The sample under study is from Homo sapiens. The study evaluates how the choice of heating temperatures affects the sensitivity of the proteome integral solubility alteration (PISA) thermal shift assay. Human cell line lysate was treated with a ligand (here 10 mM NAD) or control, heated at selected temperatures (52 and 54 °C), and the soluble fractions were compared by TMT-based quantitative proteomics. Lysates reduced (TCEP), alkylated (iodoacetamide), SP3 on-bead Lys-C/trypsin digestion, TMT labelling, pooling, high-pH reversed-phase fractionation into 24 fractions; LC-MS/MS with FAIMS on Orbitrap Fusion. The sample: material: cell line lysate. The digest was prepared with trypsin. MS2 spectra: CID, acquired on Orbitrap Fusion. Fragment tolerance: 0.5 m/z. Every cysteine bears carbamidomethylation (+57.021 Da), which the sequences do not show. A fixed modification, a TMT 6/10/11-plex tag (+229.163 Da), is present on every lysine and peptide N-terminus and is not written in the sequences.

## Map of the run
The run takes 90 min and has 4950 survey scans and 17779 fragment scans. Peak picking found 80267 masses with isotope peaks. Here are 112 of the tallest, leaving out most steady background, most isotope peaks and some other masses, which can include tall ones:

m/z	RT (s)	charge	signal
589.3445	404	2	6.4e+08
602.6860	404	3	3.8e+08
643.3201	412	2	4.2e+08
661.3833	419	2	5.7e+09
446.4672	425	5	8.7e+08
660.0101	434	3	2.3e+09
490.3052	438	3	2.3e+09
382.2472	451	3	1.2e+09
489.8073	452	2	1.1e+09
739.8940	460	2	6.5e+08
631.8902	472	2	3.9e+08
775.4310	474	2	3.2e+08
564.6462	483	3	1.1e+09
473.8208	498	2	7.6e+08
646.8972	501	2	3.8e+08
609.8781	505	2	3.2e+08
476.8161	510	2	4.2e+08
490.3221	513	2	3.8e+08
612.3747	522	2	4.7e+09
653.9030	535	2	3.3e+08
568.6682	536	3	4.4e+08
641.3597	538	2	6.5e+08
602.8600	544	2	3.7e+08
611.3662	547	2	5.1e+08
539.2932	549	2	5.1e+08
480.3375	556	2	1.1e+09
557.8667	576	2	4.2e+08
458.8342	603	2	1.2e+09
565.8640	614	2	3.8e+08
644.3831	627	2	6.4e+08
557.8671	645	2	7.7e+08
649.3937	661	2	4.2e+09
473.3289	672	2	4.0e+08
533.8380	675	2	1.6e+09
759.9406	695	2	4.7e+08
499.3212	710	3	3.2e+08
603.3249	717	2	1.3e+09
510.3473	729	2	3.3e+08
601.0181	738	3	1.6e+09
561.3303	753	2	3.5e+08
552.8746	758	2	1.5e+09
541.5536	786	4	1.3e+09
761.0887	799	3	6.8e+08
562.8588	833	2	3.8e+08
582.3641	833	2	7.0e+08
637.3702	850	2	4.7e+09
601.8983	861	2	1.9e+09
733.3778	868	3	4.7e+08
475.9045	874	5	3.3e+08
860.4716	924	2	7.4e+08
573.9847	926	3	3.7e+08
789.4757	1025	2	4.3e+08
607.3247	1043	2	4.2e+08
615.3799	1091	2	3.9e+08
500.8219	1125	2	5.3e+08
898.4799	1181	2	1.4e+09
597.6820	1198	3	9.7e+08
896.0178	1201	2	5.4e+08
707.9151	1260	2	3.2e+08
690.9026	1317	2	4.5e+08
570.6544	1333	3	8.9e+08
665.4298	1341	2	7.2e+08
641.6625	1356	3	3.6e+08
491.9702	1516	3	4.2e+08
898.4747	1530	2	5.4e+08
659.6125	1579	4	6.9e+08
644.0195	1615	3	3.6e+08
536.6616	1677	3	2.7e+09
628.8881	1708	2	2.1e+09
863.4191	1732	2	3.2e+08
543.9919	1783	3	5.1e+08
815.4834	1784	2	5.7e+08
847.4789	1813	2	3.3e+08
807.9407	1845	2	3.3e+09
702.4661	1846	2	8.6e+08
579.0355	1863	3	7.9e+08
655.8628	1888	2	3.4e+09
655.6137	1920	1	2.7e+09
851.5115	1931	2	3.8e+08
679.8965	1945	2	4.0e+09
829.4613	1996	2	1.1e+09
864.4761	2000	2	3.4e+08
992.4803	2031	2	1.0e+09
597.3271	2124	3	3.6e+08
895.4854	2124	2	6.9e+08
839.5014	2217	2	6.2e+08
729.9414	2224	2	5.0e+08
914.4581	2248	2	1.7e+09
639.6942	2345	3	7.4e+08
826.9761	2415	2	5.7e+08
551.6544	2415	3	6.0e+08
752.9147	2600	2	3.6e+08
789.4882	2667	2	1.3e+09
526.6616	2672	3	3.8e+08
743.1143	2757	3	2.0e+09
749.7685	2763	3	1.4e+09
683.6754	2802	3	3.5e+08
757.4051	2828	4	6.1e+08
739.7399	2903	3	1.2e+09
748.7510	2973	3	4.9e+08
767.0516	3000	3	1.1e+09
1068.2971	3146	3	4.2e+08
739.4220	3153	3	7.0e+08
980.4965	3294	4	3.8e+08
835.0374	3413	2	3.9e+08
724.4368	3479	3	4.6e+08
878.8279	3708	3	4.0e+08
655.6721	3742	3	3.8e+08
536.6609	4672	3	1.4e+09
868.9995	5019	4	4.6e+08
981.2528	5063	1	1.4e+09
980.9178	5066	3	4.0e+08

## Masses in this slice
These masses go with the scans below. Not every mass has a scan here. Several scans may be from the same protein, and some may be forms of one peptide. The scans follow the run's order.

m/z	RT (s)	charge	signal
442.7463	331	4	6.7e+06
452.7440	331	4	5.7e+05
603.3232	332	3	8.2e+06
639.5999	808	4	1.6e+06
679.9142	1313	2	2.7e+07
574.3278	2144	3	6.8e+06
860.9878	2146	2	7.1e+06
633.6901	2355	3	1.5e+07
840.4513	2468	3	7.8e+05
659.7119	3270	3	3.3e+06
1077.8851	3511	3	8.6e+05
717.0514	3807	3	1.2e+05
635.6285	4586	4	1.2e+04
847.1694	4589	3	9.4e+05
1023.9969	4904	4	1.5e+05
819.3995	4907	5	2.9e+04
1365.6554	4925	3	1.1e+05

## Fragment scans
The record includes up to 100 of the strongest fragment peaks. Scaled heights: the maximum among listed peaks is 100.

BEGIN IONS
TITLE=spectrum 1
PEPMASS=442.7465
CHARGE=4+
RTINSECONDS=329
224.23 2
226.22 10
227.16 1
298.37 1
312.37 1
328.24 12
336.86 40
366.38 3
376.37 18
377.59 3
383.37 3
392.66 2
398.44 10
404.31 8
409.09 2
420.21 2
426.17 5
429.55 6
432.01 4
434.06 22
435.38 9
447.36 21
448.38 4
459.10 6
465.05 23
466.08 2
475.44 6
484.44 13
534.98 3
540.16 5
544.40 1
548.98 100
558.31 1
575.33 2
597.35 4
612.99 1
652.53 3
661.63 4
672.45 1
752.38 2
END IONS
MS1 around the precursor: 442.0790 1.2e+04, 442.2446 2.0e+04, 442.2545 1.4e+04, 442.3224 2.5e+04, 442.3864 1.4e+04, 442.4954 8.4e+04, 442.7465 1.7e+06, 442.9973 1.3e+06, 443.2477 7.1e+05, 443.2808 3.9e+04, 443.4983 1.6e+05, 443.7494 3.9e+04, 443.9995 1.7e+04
Peptide: AAATPE(-h2o)SQEPQAK
Reliability: low
Competing matches: AAAT(-h2o)PESQEPQAK [very low]; AAATPES(-h2o)QEPQAK [very low]
The fragments leave the site open.
Ions assigned for the leading candidate:
- 376.37: y1
- 447.36: y2
- 575.33: y3
- 336.86: y4^2
- 752.38: b6
- 420.21: b7^2
- 484.44: b8^2
- 548.98: b9^2
- 597.35: b10^2
- 661.63: b11^2
- 475.44: b8-H2O^2
- 652.53: b11-H2O^2
- 448.38: y2+i

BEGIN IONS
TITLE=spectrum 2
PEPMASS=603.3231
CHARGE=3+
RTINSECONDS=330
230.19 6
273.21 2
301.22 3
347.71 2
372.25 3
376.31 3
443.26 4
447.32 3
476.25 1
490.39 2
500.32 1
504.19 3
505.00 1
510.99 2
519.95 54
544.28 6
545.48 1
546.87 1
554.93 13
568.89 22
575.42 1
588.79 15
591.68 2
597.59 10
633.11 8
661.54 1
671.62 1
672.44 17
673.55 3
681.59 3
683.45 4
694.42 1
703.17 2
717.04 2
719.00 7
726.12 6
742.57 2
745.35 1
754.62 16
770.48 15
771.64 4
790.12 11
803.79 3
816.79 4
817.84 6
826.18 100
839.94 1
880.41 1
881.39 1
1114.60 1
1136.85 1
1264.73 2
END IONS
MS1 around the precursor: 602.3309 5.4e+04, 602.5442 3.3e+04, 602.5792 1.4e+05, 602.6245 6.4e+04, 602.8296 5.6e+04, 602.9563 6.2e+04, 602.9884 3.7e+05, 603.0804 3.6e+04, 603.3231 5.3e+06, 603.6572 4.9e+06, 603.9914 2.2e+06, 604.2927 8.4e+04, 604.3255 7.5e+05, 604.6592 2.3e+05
Peptide: AAATPESQEPQAK with a sodium ion in place of a proton (+21.982 Da); the site is not settled
Reliability: high
Ions assigned:
- 376.31: y1
- 447.32: y2
- 575.42: y3
- 672.44: y4
- 519.95: y7^2
- 1264.73: y9
- 633.11: y9^2
- 683.45: y10^2
- 719.00: y11^2
- 754.62: y12^2
- 301.22: b1
- 372.25: b2
- 443.26: b3
- 544.28: b4
- 770.48: b6
- 568.89: b9^2
- 681.59: b11^2
- 717.04: b12^2
- 273.21: a1
- 597.59: precursor-H2O^3
- 673.55: y4+i
- 771.64: b6+i

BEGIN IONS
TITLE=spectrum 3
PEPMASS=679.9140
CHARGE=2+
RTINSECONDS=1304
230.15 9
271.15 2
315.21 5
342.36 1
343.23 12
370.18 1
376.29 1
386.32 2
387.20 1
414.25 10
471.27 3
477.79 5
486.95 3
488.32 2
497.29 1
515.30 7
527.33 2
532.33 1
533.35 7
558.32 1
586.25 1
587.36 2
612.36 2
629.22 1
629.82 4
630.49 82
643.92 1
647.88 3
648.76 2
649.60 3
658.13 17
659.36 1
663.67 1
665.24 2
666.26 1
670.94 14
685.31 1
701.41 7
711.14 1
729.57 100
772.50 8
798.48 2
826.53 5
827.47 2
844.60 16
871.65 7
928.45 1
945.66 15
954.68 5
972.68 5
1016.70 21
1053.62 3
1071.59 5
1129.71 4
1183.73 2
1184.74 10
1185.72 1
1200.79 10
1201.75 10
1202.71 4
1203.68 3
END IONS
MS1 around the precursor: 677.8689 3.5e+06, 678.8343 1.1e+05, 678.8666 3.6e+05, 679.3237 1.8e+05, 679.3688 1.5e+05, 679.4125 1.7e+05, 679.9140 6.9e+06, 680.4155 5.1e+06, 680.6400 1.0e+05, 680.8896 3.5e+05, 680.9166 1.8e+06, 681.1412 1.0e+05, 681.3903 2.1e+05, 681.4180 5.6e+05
Peptide: PSTSGVILSIR
Reliability: high
Ions assigned:
- 488.32: y4
- 844.60: y8
- 945.66: y9
- 414.25: b2
- 515.30: b3
- 871.65: b7
- 1071.59: b9
- 1184.74: b10
- 471.27: y4-NH3
- 826.53: y8-H2O
- 1053.62: b9-H2O
- 386.32: a2
- 670.94: precursor-H2O^2
- 1185.72: b10+i

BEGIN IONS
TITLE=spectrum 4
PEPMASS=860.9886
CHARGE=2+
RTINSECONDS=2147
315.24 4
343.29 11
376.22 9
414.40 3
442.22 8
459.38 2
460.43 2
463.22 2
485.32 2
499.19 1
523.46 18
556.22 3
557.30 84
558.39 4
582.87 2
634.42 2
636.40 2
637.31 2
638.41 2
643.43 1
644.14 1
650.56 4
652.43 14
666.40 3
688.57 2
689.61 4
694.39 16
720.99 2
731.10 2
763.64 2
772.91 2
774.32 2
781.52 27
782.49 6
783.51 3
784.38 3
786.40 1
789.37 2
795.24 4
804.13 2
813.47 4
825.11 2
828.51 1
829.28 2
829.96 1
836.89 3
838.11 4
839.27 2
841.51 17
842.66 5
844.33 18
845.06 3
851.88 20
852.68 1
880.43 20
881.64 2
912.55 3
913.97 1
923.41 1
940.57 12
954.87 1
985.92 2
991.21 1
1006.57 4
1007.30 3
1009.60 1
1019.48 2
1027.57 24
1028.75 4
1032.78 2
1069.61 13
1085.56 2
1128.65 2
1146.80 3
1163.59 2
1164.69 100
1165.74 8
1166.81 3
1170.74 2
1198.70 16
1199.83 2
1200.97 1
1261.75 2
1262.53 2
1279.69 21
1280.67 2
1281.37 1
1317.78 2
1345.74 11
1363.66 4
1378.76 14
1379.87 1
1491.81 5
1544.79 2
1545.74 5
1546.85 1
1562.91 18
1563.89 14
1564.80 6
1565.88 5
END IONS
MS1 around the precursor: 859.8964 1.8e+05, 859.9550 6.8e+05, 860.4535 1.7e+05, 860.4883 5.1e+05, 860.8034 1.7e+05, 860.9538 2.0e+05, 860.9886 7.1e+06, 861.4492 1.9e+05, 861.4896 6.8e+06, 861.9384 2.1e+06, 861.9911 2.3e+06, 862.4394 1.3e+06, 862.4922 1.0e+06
Peptide: LVN(deam)HFVEEFK
Reliability: very high
Ions assigned:
- 376.22: y1
- 523.46: y2
- 652.43: y3
- 781.52: y4
- 880.43: y5
- 1027.57: y6
- 1164.69: y7
- 1279.69: y8
- 1378.76: y9
- 343.29: b1
- 442.22: b2
- 557.30: b3
- 694.39: b4
- 841.51: b5
- 940.57: b6
- 1069.61: b7
- 1198.70: b8
- 1345.74: b9
- 634.42: y3-H2O
- 1261.75: y8-H2O
- 315.24: a1
- 414.40: a2
- 666.40: a4
- 813.47: a5
- 912.55: a6
- 1170.74: a8
- 851.88: precursor-H2O^2
- 558.39: b3+i
- 782.49: y4+i
- 842.66: b5+i
- 1028.75: y6+i
- 1165.74: y7+i
- 1199.83: b8+i
- 1280.67: y8+i
- 1379.87: y9+i

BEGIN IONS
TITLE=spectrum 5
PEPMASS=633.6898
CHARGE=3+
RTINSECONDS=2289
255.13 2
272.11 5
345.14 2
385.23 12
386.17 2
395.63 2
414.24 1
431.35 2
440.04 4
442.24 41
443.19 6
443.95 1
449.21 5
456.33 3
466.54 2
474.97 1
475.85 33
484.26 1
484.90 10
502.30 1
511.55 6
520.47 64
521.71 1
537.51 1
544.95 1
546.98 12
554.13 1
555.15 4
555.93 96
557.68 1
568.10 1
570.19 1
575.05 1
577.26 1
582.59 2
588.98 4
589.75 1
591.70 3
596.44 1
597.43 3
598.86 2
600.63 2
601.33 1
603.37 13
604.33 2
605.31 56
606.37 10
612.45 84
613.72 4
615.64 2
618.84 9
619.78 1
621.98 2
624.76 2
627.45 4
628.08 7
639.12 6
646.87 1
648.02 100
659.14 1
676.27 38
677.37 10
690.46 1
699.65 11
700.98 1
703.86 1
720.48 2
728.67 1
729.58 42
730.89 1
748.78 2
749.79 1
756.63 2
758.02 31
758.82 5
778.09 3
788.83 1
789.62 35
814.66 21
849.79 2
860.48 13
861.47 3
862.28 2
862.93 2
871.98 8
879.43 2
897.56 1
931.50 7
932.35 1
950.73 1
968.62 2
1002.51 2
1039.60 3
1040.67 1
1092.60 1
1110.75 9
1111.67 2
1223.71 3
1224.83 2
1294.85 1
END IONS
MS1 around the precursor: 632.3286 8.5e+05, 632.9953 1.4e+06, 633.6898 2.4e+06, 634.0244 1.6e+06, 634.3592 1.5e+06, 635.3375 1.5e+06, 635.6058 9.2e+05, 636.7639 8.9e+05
Peptide: IINEPTAAAIAYGLD(-h2o)R
Reliability: high
Ions assigned:
- 272.11: y2
- 385.23: y3
- 442.24: y4
- 605.31: y5
- 676.27: y6
- 789.62: y7
- 860.48: y8
- 931.50: y9
- 466.54: y9^2
- 456.33: b2
- 484.90: b7^2
- 1039.60: b8
- 520.47: b8^2
- 1110.75: b9
- 555.93: b9^2
- 1223.71: b10
- 612.45: b10^2
- 648.02: b11^2
- 729.58: b12^2
- 758.02: b13^2
- 814.66: b14^2
- 862.93: b15^2
- 255.13: y2-NH3
- 879.43: b6-H2O
- 546.98: b9-H2O^2
- 603.37: b10-H2O^2
- 720.48: b12-H2O^2
- 386.17: y3+i
- 443.19: y4+i
- 606.37: y5+i
- 677.37: y6+i
- 861.47: y8+i
- 932.35: y9+i
- 1040.67: b8+i
- 1111.67: b9+i
- 1224.83: b10+i

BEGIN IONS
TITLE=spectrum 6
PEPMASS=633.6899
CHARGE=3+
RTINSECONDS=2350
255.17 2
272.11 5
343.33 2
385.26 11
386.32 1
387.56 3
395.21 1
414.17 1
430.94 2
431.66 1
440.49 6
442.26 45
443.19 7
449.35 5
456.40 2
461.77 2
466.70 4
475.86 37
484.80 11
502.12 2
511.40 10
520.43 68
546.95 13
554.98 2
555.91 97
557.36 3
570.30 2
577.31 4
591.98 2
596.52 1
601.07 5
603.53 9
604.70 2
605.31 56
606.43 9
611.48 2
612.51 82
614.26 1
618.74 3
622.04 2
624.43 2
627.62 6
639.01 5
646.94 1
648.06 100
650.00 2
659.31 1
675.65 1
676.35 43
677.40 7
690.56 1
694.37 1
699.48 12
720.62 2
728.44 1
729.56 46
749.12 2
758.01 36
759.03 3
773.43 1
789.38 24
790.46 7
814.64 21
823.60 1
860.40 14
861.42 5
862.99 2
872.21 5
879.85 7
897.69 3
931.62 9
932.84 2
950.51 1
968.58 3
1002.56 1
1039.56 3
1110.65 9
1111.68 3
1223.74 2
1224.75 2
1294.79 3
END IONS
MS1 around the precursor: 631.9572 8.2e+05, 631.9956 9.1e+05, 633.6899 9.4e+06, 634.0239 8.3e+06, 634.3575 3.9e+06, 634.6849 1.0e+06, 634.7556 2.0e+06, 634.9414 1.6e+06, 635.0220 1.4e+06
Same precursor as scan 5. Shared peaks include that scan's y2, y3, y4, y5, y6, y7, y8 and y9.
Peptide: IINEPTAAAIAYGLD(-h2o)R
Reliability: high
Ions assigned:
- 272.11: y2
- 385.26: y3
- 442.26: y4
- 605.31: y5
- 676.35: y6
- 789.38: y7
- 860.40: y8
- 931.62: y9
- 1002.56: y10
- 601.07: y12^2
- 699.48: b4
- 968.58: b7
- 484.80: b7^2
- 1039.56: b8
- 520.43: b8^2
- 1110.65: b9
- 555.91: b9^2
- 1223.74: b10
- 612.51: b10^2
- 1294.79: b11
- 648.06: b11^2
- 729.56: b12^2
- 758.01: b13^2
- 814.64: b14^2
- 591.98: y12-H2O^2
- 511.40: b8-H2O^2
- 546.95: b9-H2O^2
- 603.53: b10-H2O^2
- 639.01: b11-H2O^2
- 720.62: b12-H2O^2
- 386.32: y3+i
- 443.19: y4+i
- 606.43: y5+i
- 677.40: y6+i
- 790.46: y7+i
- 861.42: y8+i
- 1111.68: b9+i
- 1224.75: b10+i

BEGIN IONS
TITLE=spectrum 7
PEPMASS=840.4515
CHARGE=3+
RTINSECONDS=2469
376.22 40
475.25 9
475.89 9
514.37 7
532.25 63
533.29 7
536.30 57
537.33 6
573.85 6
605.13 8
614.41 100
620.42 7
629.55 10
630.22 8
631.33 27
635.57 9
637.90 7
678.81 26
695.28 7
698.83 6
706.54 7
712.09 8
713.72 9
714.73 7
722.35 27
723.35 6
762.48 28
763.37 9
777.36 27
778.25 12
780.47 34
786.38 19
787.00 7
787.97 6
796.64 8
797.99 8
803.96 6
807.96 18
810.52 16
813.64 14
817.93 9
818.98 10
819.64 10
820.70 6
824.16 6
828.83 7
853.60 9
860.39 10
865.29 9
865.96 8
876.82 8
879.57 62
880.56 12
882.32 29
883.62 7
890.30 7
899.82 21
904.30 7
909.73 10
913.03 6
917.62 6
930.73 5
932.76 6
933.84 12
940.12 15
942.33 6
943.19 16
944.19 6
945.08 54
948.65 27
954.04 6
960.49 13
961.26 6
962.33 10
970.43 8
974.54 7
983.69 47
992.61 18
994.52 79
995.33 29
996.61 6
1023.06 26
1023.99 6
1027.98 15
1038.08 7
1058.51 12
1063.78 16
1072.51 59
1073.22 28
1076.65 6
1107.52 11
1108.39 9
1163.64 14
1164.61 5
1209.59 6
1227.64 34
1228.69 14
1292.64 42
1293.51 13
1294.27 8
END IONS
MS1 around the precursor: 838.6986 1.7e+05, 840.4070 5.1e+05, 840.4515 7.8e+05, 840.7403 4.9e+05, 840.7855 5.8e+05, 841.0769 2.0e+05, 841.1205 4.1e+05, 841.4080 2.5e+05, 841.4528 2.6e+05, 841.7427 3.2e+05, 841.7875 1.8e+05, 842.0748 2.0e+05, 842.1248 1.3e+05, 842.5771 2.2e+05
Peptide: SLM(ox)VDHVTEVSQWMVGVK
Reliability: very high
Ions assigned:
- 376.22: y1
- 475.25: y2
- 532.25: y3
- 631.33: y4
- 762.48: y5
- 948.65: y6
- 1076.65: y7
- 1163.64: y8
- 796.64: y12^2
- 865.29: y13^2
- 629.55: b9^2
- 678.81: b10^2
- 722.35: b11^2
- 786.38: b12^2
- 879.57: b13^2
- 945.08: b14^2
- 994.52: b15^2
- 1023.06: b16^2
- 1072.51: b17^2
- 1058.51: y7-H2O
- 777.36: b12-H2O^2
- 533.29: y3+i
- 763.37: y5+i
- 1164.61: y8+i

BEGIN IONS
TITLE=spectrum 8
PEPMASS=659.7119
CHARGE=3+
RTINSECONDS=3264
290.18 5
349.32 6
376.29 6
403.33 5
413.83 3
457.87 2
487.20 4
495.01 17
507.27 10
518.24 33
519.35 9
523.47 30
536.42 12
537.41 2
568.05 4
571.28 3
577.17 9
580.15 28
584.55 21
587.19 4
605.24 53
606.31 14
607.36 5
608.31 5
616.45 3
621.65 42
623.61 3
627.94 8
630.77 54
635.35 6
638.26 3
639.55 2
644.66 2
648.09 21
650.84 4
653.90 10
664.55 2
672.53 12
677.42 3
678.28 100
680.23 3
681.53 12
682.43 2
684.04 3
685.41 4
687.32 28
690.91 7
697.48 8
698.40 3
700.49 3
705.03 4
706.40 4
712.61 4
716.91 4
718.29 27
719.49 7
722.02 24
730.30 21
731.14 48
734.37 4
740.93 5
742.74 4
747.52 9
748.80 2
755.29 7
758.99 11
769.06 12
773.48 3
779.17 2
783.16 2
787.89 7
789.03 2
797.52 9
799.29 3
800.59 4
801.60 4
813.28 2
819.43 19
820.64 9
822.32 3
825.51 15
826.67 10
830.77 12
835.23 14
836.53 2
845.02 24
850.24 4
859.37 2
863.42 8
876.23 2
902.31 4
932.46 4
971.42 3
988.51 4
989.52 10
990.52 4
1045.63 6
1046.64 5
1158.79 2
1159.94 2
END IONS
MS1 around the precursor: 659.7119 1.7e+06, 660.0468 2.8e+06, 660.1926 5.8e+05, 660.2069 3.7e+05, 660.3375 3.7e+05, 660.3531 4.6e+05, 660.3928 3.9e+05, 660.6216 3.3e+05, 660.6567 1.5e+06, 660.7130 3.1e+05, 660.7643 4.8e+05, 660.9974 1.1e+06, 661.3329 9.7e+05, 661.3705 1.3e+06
Peptide: QLILQYGLTLSDLDR
Reliability: very high
Ions assigned:
- 290.18: y2
- 518.24: y4
- 605.24: y5
- 718.29: y6
- 819.43: y7
- 932.46: y8
- 989.52: y9
- 577.17: y10^2
- 825.51: b5
- 988.51: b6
- 1045.63: b7
- 523.47: b7^2
- 580.15: b8^2
- 630.77: b9^2
- 687.32: b10^2
- 730.30: b11^2
- 621.65: b9-H2O^2
- 797.52: a5
- 495.01: b6^2 or y9^2
- 697.48: b4 or y12^2
- 653.90: precursor-H2O^3
- 519.35: y4+i
- 606.31: y5+i
- 826.67: b5+i
- 990.52: y9+i
- 1046.64: b7+i

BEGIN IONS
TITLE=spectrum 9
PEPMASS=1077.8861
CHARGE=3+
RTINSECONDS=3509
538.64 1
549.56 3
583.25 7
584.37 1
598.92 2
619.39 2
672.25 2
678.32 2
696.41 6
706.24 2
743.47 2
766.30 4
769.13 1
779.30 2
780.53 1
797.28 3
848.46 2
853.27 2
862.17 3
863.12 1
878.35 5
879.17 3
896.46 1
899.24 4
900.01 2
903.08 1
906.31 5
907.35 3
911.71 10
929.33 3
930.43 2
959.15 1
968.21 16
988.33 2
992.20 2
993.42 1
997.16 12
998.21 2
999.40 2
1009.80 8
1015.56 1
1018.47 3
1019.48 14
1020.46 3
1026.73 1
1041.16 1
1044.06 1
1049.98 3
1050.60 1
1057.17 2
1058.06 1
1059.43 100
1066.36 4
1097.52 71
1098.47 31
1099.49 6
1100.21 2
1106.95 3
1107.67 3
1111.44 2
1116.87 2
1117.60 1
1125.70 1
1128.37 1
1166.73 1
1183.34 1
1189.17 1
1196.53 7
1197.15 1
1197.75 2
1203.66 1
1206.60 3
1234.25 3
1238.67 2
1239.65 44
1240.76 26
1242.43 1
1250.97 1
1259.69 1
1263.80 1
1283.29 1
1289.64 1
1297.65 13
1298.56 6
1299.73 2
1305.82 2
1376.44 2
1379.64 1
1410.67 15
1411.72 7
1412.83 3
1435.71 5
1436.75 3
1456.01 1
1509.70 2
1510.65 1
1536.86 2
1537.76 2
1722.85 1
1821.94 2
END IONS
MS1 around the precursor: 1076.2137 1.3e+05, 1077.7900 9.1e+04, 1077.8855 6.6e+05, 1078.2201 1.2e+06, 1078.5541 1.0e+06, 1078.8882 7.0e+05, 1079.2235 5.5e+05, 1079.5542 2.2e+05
Peptide: EIAEAYLGYPVTN(deam)AVITVPAYFNDSQR
Reliability: high
Ions assigned:
- 766.30: y6
- 929.33: y7
- 1097.52: y9
- 1196.53: y10
- 598.92: y10^2
- 1297.65: y11
- 1410.67: y12
- 1509.70: y13
- 997.16: y18^2
- 1106.95: y20^2
- 743.47: b5
- 906.31: b6
- 1019.48: b7
- 1239.65: b9
- 1435.71: b11
- 1536.86: b12
- 911.71: b15^2
- 968.21: b16^2
- 1018.47: b17^2
- 1009.80: b17-H2O^2
- 907.35: b6+i
- 930.43: y7+i
- 1020.46: b7+i
- 1098.47: y9+i
- 1240.76: b9+i
- 1298.56: y11+i
- 1411.72: y12+i
- 1436.75: b11+i
- 1510.65: y13+i
- 1537.76: b12+i

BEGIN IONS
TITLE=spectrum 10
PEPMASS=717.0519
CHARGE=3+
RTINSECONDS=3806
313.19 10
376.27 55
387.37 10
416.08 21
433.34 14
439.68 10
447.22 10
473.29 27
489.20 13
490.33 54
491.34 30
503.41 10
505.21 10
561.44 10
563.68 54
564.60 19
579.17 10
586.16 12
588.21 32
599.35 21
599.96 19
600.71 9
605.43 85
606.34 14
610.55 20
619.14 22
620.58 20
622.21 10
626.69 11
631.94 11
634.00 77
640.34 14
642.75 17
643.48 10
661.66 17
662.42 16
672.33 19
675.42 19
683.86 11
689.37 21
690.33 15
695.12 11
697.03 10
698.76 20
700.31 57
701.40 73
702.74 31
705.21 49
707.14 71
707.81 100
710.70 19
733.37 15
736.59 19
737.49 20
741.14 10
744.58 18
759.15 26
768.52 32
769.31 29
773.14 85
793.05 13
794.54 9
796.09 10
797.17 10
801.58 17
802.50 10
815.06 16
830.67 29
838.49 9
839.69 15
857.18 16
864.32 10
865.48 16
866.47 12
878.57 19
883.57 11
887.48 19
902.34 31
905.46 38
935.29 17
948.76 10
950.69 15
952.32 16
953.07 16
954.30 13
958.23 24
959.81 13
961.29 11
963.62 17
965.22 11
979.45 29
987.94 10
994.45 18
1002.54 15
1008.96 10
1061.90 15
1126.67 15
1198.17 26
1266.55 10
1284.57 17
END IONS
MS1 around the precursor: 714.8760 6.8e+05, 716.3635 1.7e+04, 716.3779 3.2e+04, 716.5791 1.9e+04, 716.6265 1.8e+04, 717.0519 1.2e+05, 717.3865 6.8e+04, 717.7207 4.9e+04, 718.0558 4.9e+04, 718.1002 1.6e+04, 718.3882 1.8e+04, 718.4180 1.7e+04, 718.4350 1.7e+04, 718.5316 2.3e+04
Peptide: FLETQMFASFIDNK
Reliability: very high
Ions assigned:
- 376.27: y1
- 605.43: y3
- 865.48: y5
- 979.45: b6
- 1126.67: b7
- 563.68: b7^2
- 599.35: b8^2
- 1284.57: b9
- 773.14: b11^2
- 701.40: y4-NH3
- 634.00: b9-H2O^2
- 490.33: y2 or b2
- 830.67: y12^2 or b12^2
- 606.34: y3+i

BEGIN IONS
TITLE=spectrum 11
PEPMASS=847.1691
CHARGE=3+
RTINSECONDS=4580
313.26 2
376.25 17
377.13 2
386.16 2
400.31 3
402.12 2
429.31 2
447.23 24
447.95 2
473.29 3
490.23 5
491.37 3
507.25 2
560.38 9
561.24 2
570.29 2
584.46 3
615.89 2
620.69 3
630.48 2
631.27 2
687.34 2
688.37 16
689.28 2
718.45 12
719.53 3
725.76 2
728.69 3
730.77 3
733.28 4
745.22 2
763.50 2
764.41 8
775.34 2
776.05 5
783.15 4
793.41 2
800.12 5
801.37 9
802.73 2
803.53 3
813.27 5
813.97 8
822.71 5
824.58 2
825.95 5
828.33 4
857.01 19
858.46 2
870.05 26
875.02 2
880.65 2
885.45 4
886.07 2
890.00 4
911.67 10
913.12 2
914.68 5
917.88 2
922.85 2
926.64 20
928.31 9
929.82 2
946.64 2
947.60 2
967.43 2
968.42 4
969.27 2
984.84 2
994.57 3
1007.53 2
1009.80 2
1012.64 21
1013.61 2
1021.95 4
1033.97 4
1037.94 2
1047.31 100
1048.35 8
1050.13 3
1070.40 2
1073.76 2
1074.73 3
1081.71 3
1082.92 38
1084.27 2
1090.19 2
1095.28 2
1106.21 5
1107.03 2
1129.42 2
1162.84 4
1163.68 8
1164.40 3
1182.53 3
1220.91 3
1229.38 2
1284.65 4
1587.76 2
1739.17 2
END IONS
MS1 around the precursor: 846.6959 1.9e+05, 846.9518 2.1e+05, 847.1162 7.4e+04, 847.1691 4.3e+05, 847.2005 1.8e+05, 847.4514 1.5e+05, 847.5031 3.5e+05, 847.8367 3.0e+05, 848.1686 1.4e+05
Peptide: AVLDGLLTPAECGVLLQLAK
Reliability: very high
Ions assigned:
- 376.25: y1
- 447.23: y2
- 560.38: y3
- 688.37: y4
- 801.37: y5
- 914.68: y6
- 928.31: y15^2
- 400.31: b2
- 911.67: b7
- 1012.64: b8
- 870.05: b15^2
- 926.64: b16^2
- 1047.31: b18^2
- 1082.92: b19^2
- 994.57: b8-H2O
- 377.13: y1+i
- 561.24: y3+i
- 689.28: y4+i

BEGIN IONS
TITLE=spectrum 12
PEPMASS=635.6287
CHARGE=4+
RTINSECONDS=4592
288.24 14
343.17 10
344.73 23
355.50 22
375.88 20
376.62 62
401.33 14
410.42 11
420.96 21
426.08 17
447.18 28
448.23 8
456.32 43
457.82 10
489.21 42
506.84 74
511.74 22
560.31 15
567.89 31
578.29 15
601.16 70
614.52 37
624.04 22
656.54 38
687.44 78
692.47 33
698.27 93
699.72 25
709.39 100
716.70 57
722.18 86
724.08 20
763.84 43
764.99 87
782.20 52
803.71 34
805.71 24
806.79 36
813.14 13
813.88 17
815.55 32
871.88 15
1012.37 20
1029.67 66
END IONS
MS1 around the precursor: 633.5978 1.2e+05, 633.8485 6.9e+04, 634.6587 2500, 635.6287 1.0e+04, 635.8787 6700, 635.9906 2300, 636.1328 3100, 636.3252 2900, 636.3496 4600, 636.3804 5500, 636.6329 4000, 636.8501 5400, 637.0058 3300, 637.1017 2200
Peptide: AVLDGLLTPAECGVLLQLAK
Reliability: high
Ions assigned:
- 447.18: y2
- 560.31: y3
- 344.73: y4^2
- 401.33: y5^2
- 457.82: y6^2
- 871.88: y14^2
- 763.84: b13^2
- 813.88: b14^2
- 448.23: y2+i

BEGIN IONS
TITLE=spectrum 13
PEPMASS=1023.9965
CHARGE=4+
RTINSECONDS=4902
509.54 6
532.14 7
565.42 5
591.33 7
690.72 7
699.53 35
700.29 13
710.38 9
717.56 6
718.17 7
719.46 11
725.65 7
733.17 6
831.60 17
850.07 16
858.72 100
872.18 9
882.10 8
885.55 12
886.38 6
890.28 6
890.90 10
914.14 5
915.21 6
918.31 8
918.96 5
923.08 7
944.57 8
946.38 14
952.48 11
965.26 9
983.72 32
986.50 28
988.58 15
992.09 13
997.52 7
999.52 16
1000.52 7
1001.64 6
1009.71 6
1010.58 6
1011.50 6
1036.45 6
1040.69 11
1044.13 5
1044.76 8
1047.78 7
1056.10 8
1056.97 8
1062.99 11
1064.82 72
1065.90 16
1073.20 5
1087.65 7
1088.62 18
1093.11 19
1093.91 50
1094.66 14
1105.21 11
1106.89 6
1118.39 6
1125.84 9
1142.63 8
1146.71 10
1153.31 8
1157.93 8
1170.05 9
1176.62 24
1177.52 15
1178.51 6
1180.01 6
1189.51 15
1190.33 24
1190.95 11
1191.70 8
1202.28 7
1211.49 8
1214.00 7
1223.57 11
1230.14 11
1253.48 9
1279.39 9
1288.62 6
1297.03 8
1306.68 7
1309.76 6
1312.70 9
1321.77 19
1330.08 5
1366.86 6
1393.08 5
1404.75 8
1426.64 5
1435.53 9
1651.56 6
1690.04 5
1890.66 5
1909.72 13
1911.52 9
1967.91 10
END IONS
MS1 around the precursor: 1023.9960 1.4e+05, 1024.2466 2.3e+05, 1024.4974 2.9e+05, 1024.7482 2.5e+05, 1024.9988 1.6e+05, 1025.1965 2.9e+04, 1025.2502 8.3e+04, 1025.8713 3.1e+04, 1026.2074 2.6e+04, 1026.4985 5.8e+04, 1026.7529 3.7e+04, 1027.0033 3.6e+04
Peptide: DNMEEDNVEESEEEGPWEPPVLPILTWPVLQSR
Reliability: high
Ions assigned:
- 699.53: y6
- 885.55: y7
- 986.50: y8
- 1309.76: y11
- 858.72: y15^2
- 923.08: y16^2
- 1064.82: y18^2
- 1093.11: y19^2
- 1157.93: y20^2
- 719.46: b4
- 1176.62: b8
- 983.72: b15^2
- 1189.51: b18^2
- 914.14: y16-H2O^2
- 1288.62: b9-NH3
- 886.38: y7+i
- 1177.52: b8+i

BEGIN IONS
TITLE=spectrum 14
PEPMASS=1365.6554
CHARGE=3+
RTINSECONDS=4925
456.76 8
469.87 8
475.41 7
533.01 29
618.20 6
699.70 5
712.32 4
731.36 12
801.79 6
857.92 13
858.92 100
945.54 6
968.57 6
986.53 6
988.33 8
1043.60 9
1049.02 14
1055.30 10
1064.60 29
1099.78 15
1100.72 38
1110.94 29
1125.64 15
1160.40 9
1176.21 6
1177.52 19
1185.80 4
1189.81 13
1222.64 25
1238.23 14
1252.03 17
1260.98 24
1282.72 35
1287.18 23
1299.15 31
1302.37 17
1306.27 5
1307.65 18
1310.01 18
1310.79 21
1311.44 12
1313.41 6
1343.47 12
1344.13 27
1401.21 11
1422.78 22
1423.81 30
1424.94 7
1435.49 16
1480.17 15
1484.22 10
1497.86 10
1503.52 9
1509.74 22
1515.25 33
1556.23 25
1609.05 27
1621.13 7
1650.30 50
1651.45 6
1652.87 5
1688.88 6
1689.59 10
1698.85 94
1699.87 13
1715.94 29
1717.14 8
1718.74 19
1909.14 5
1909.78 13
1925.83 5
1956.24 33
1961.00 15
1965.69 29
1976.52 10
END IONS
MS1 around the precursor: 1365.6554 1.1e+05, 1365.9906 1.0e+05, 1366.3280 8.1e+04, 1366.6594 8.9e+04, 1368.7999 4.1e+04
Peptide: DN(deam)MEEDNVEESEEEGPWEPPVLPILTWPVLQSR picked at isotope +1
Reliability: low
Competing matches: DNMEEDN(deam)VEESEEEGPWEPPVLPILTWPVLQSR picked at isotope +1 [low]
Ions assigned for the leading candidate:
- 986.53: y8
- 1099.78: y9
- 1422.78: y12
- 1715.94: y15
- 858.92: y15^2
- 1064.60: y18^2
- 1222.64: y21^2
- 1177.52: b8
- 1306.27: b9
- 1435.49: b10
- 1909.78: b14
- 1125.64: b17^2
- 1189.81: b18^2
- 968.57: y8-H2O
- 1160.40: b8-NH3
- 1717.14: y15+i

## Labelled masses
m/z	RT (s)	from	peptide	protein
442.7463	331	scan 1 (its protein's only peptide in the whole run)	AAATPE(-h2o)SQEPQAK (site uncertain)	MARCKSL1 (rests on one peptide)
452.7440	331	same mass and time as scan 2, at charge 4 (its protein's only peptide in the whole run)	AAATPESQEPQAK plus a sodium ion in place of a proton (+21.982 Da), site not determined	MARCKSL1 (rests on one peptide)
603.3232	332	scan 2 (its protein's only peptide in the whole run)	AAATPESQEPQAK plus a sodium ion in place of a proton (+21.982 Da), site not determined	MARCKSL1 (rests on one peptide)
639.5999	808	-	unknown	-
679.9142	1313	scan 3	PSTSGVILSIR	-
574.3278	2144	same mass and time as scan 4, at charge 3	LVN(deam)HFVEEFK	HSPA1A
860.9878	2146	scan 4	LVN(deam)HFVEEFK	HSPA1A
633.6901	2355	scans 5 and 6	IINEPTAAAIAYGLD(-h2o)R	HSPA1A (or a close relative)
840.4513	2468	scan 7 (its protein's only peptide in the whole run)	SLM(ox)VDHVTEVSQWMVGVK	SRA1 (rests on one peptide)
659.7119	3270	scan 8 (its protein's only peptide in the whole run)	QLILQYGLTLSDLDR	RPIA (rests on one peptide)
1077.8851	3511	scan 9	EIAEAYLGYPVTN(deam)AVITVPAYFNDSQR	HSPA1A
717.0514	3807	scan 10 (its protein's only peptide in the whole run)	FLETQMFASFIDNK	DENND5A (rests on one peptide)
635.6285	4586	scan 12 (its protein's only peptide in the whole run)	AVLDGLLTPAECGVLLQLAK	P3H3 (rests on one peptide)
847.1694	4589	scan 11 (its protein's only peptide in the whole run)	AVLDGLLTPAECGVLLQLAK	P3H3 (rests on one peptide)
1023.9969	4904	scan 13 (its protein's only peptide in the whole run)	DNMEEDNVEESEEEGPWEPPVLPILTWPVLQSR	HDAC6 (rests on one peptide)
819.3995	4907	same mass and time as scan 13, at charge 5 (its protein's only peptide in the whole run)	DNMEEDNVEESEEEGPWEPPVLPILTWPVLQSR	HDAC6 (rests on one peptide)
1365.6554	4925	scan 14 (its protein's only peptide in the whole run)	DN(deam)MEEDNVEESEEEGPWEPPVLPILTWPVLQSR picked at isotope +1 (only a guess)	HDAC6, if the peptide is right (rests on one peptide)

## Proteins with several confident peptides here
- Scans 4, 5, 6 and 9: 3 peptides of Heat shock 70 kDa protein 1A (HSPA1A, P0DMV8). These scans cover residues 129-155, 172-187 and 237-246 of its 641 residues. 1 of the peptides could also come from a close relative.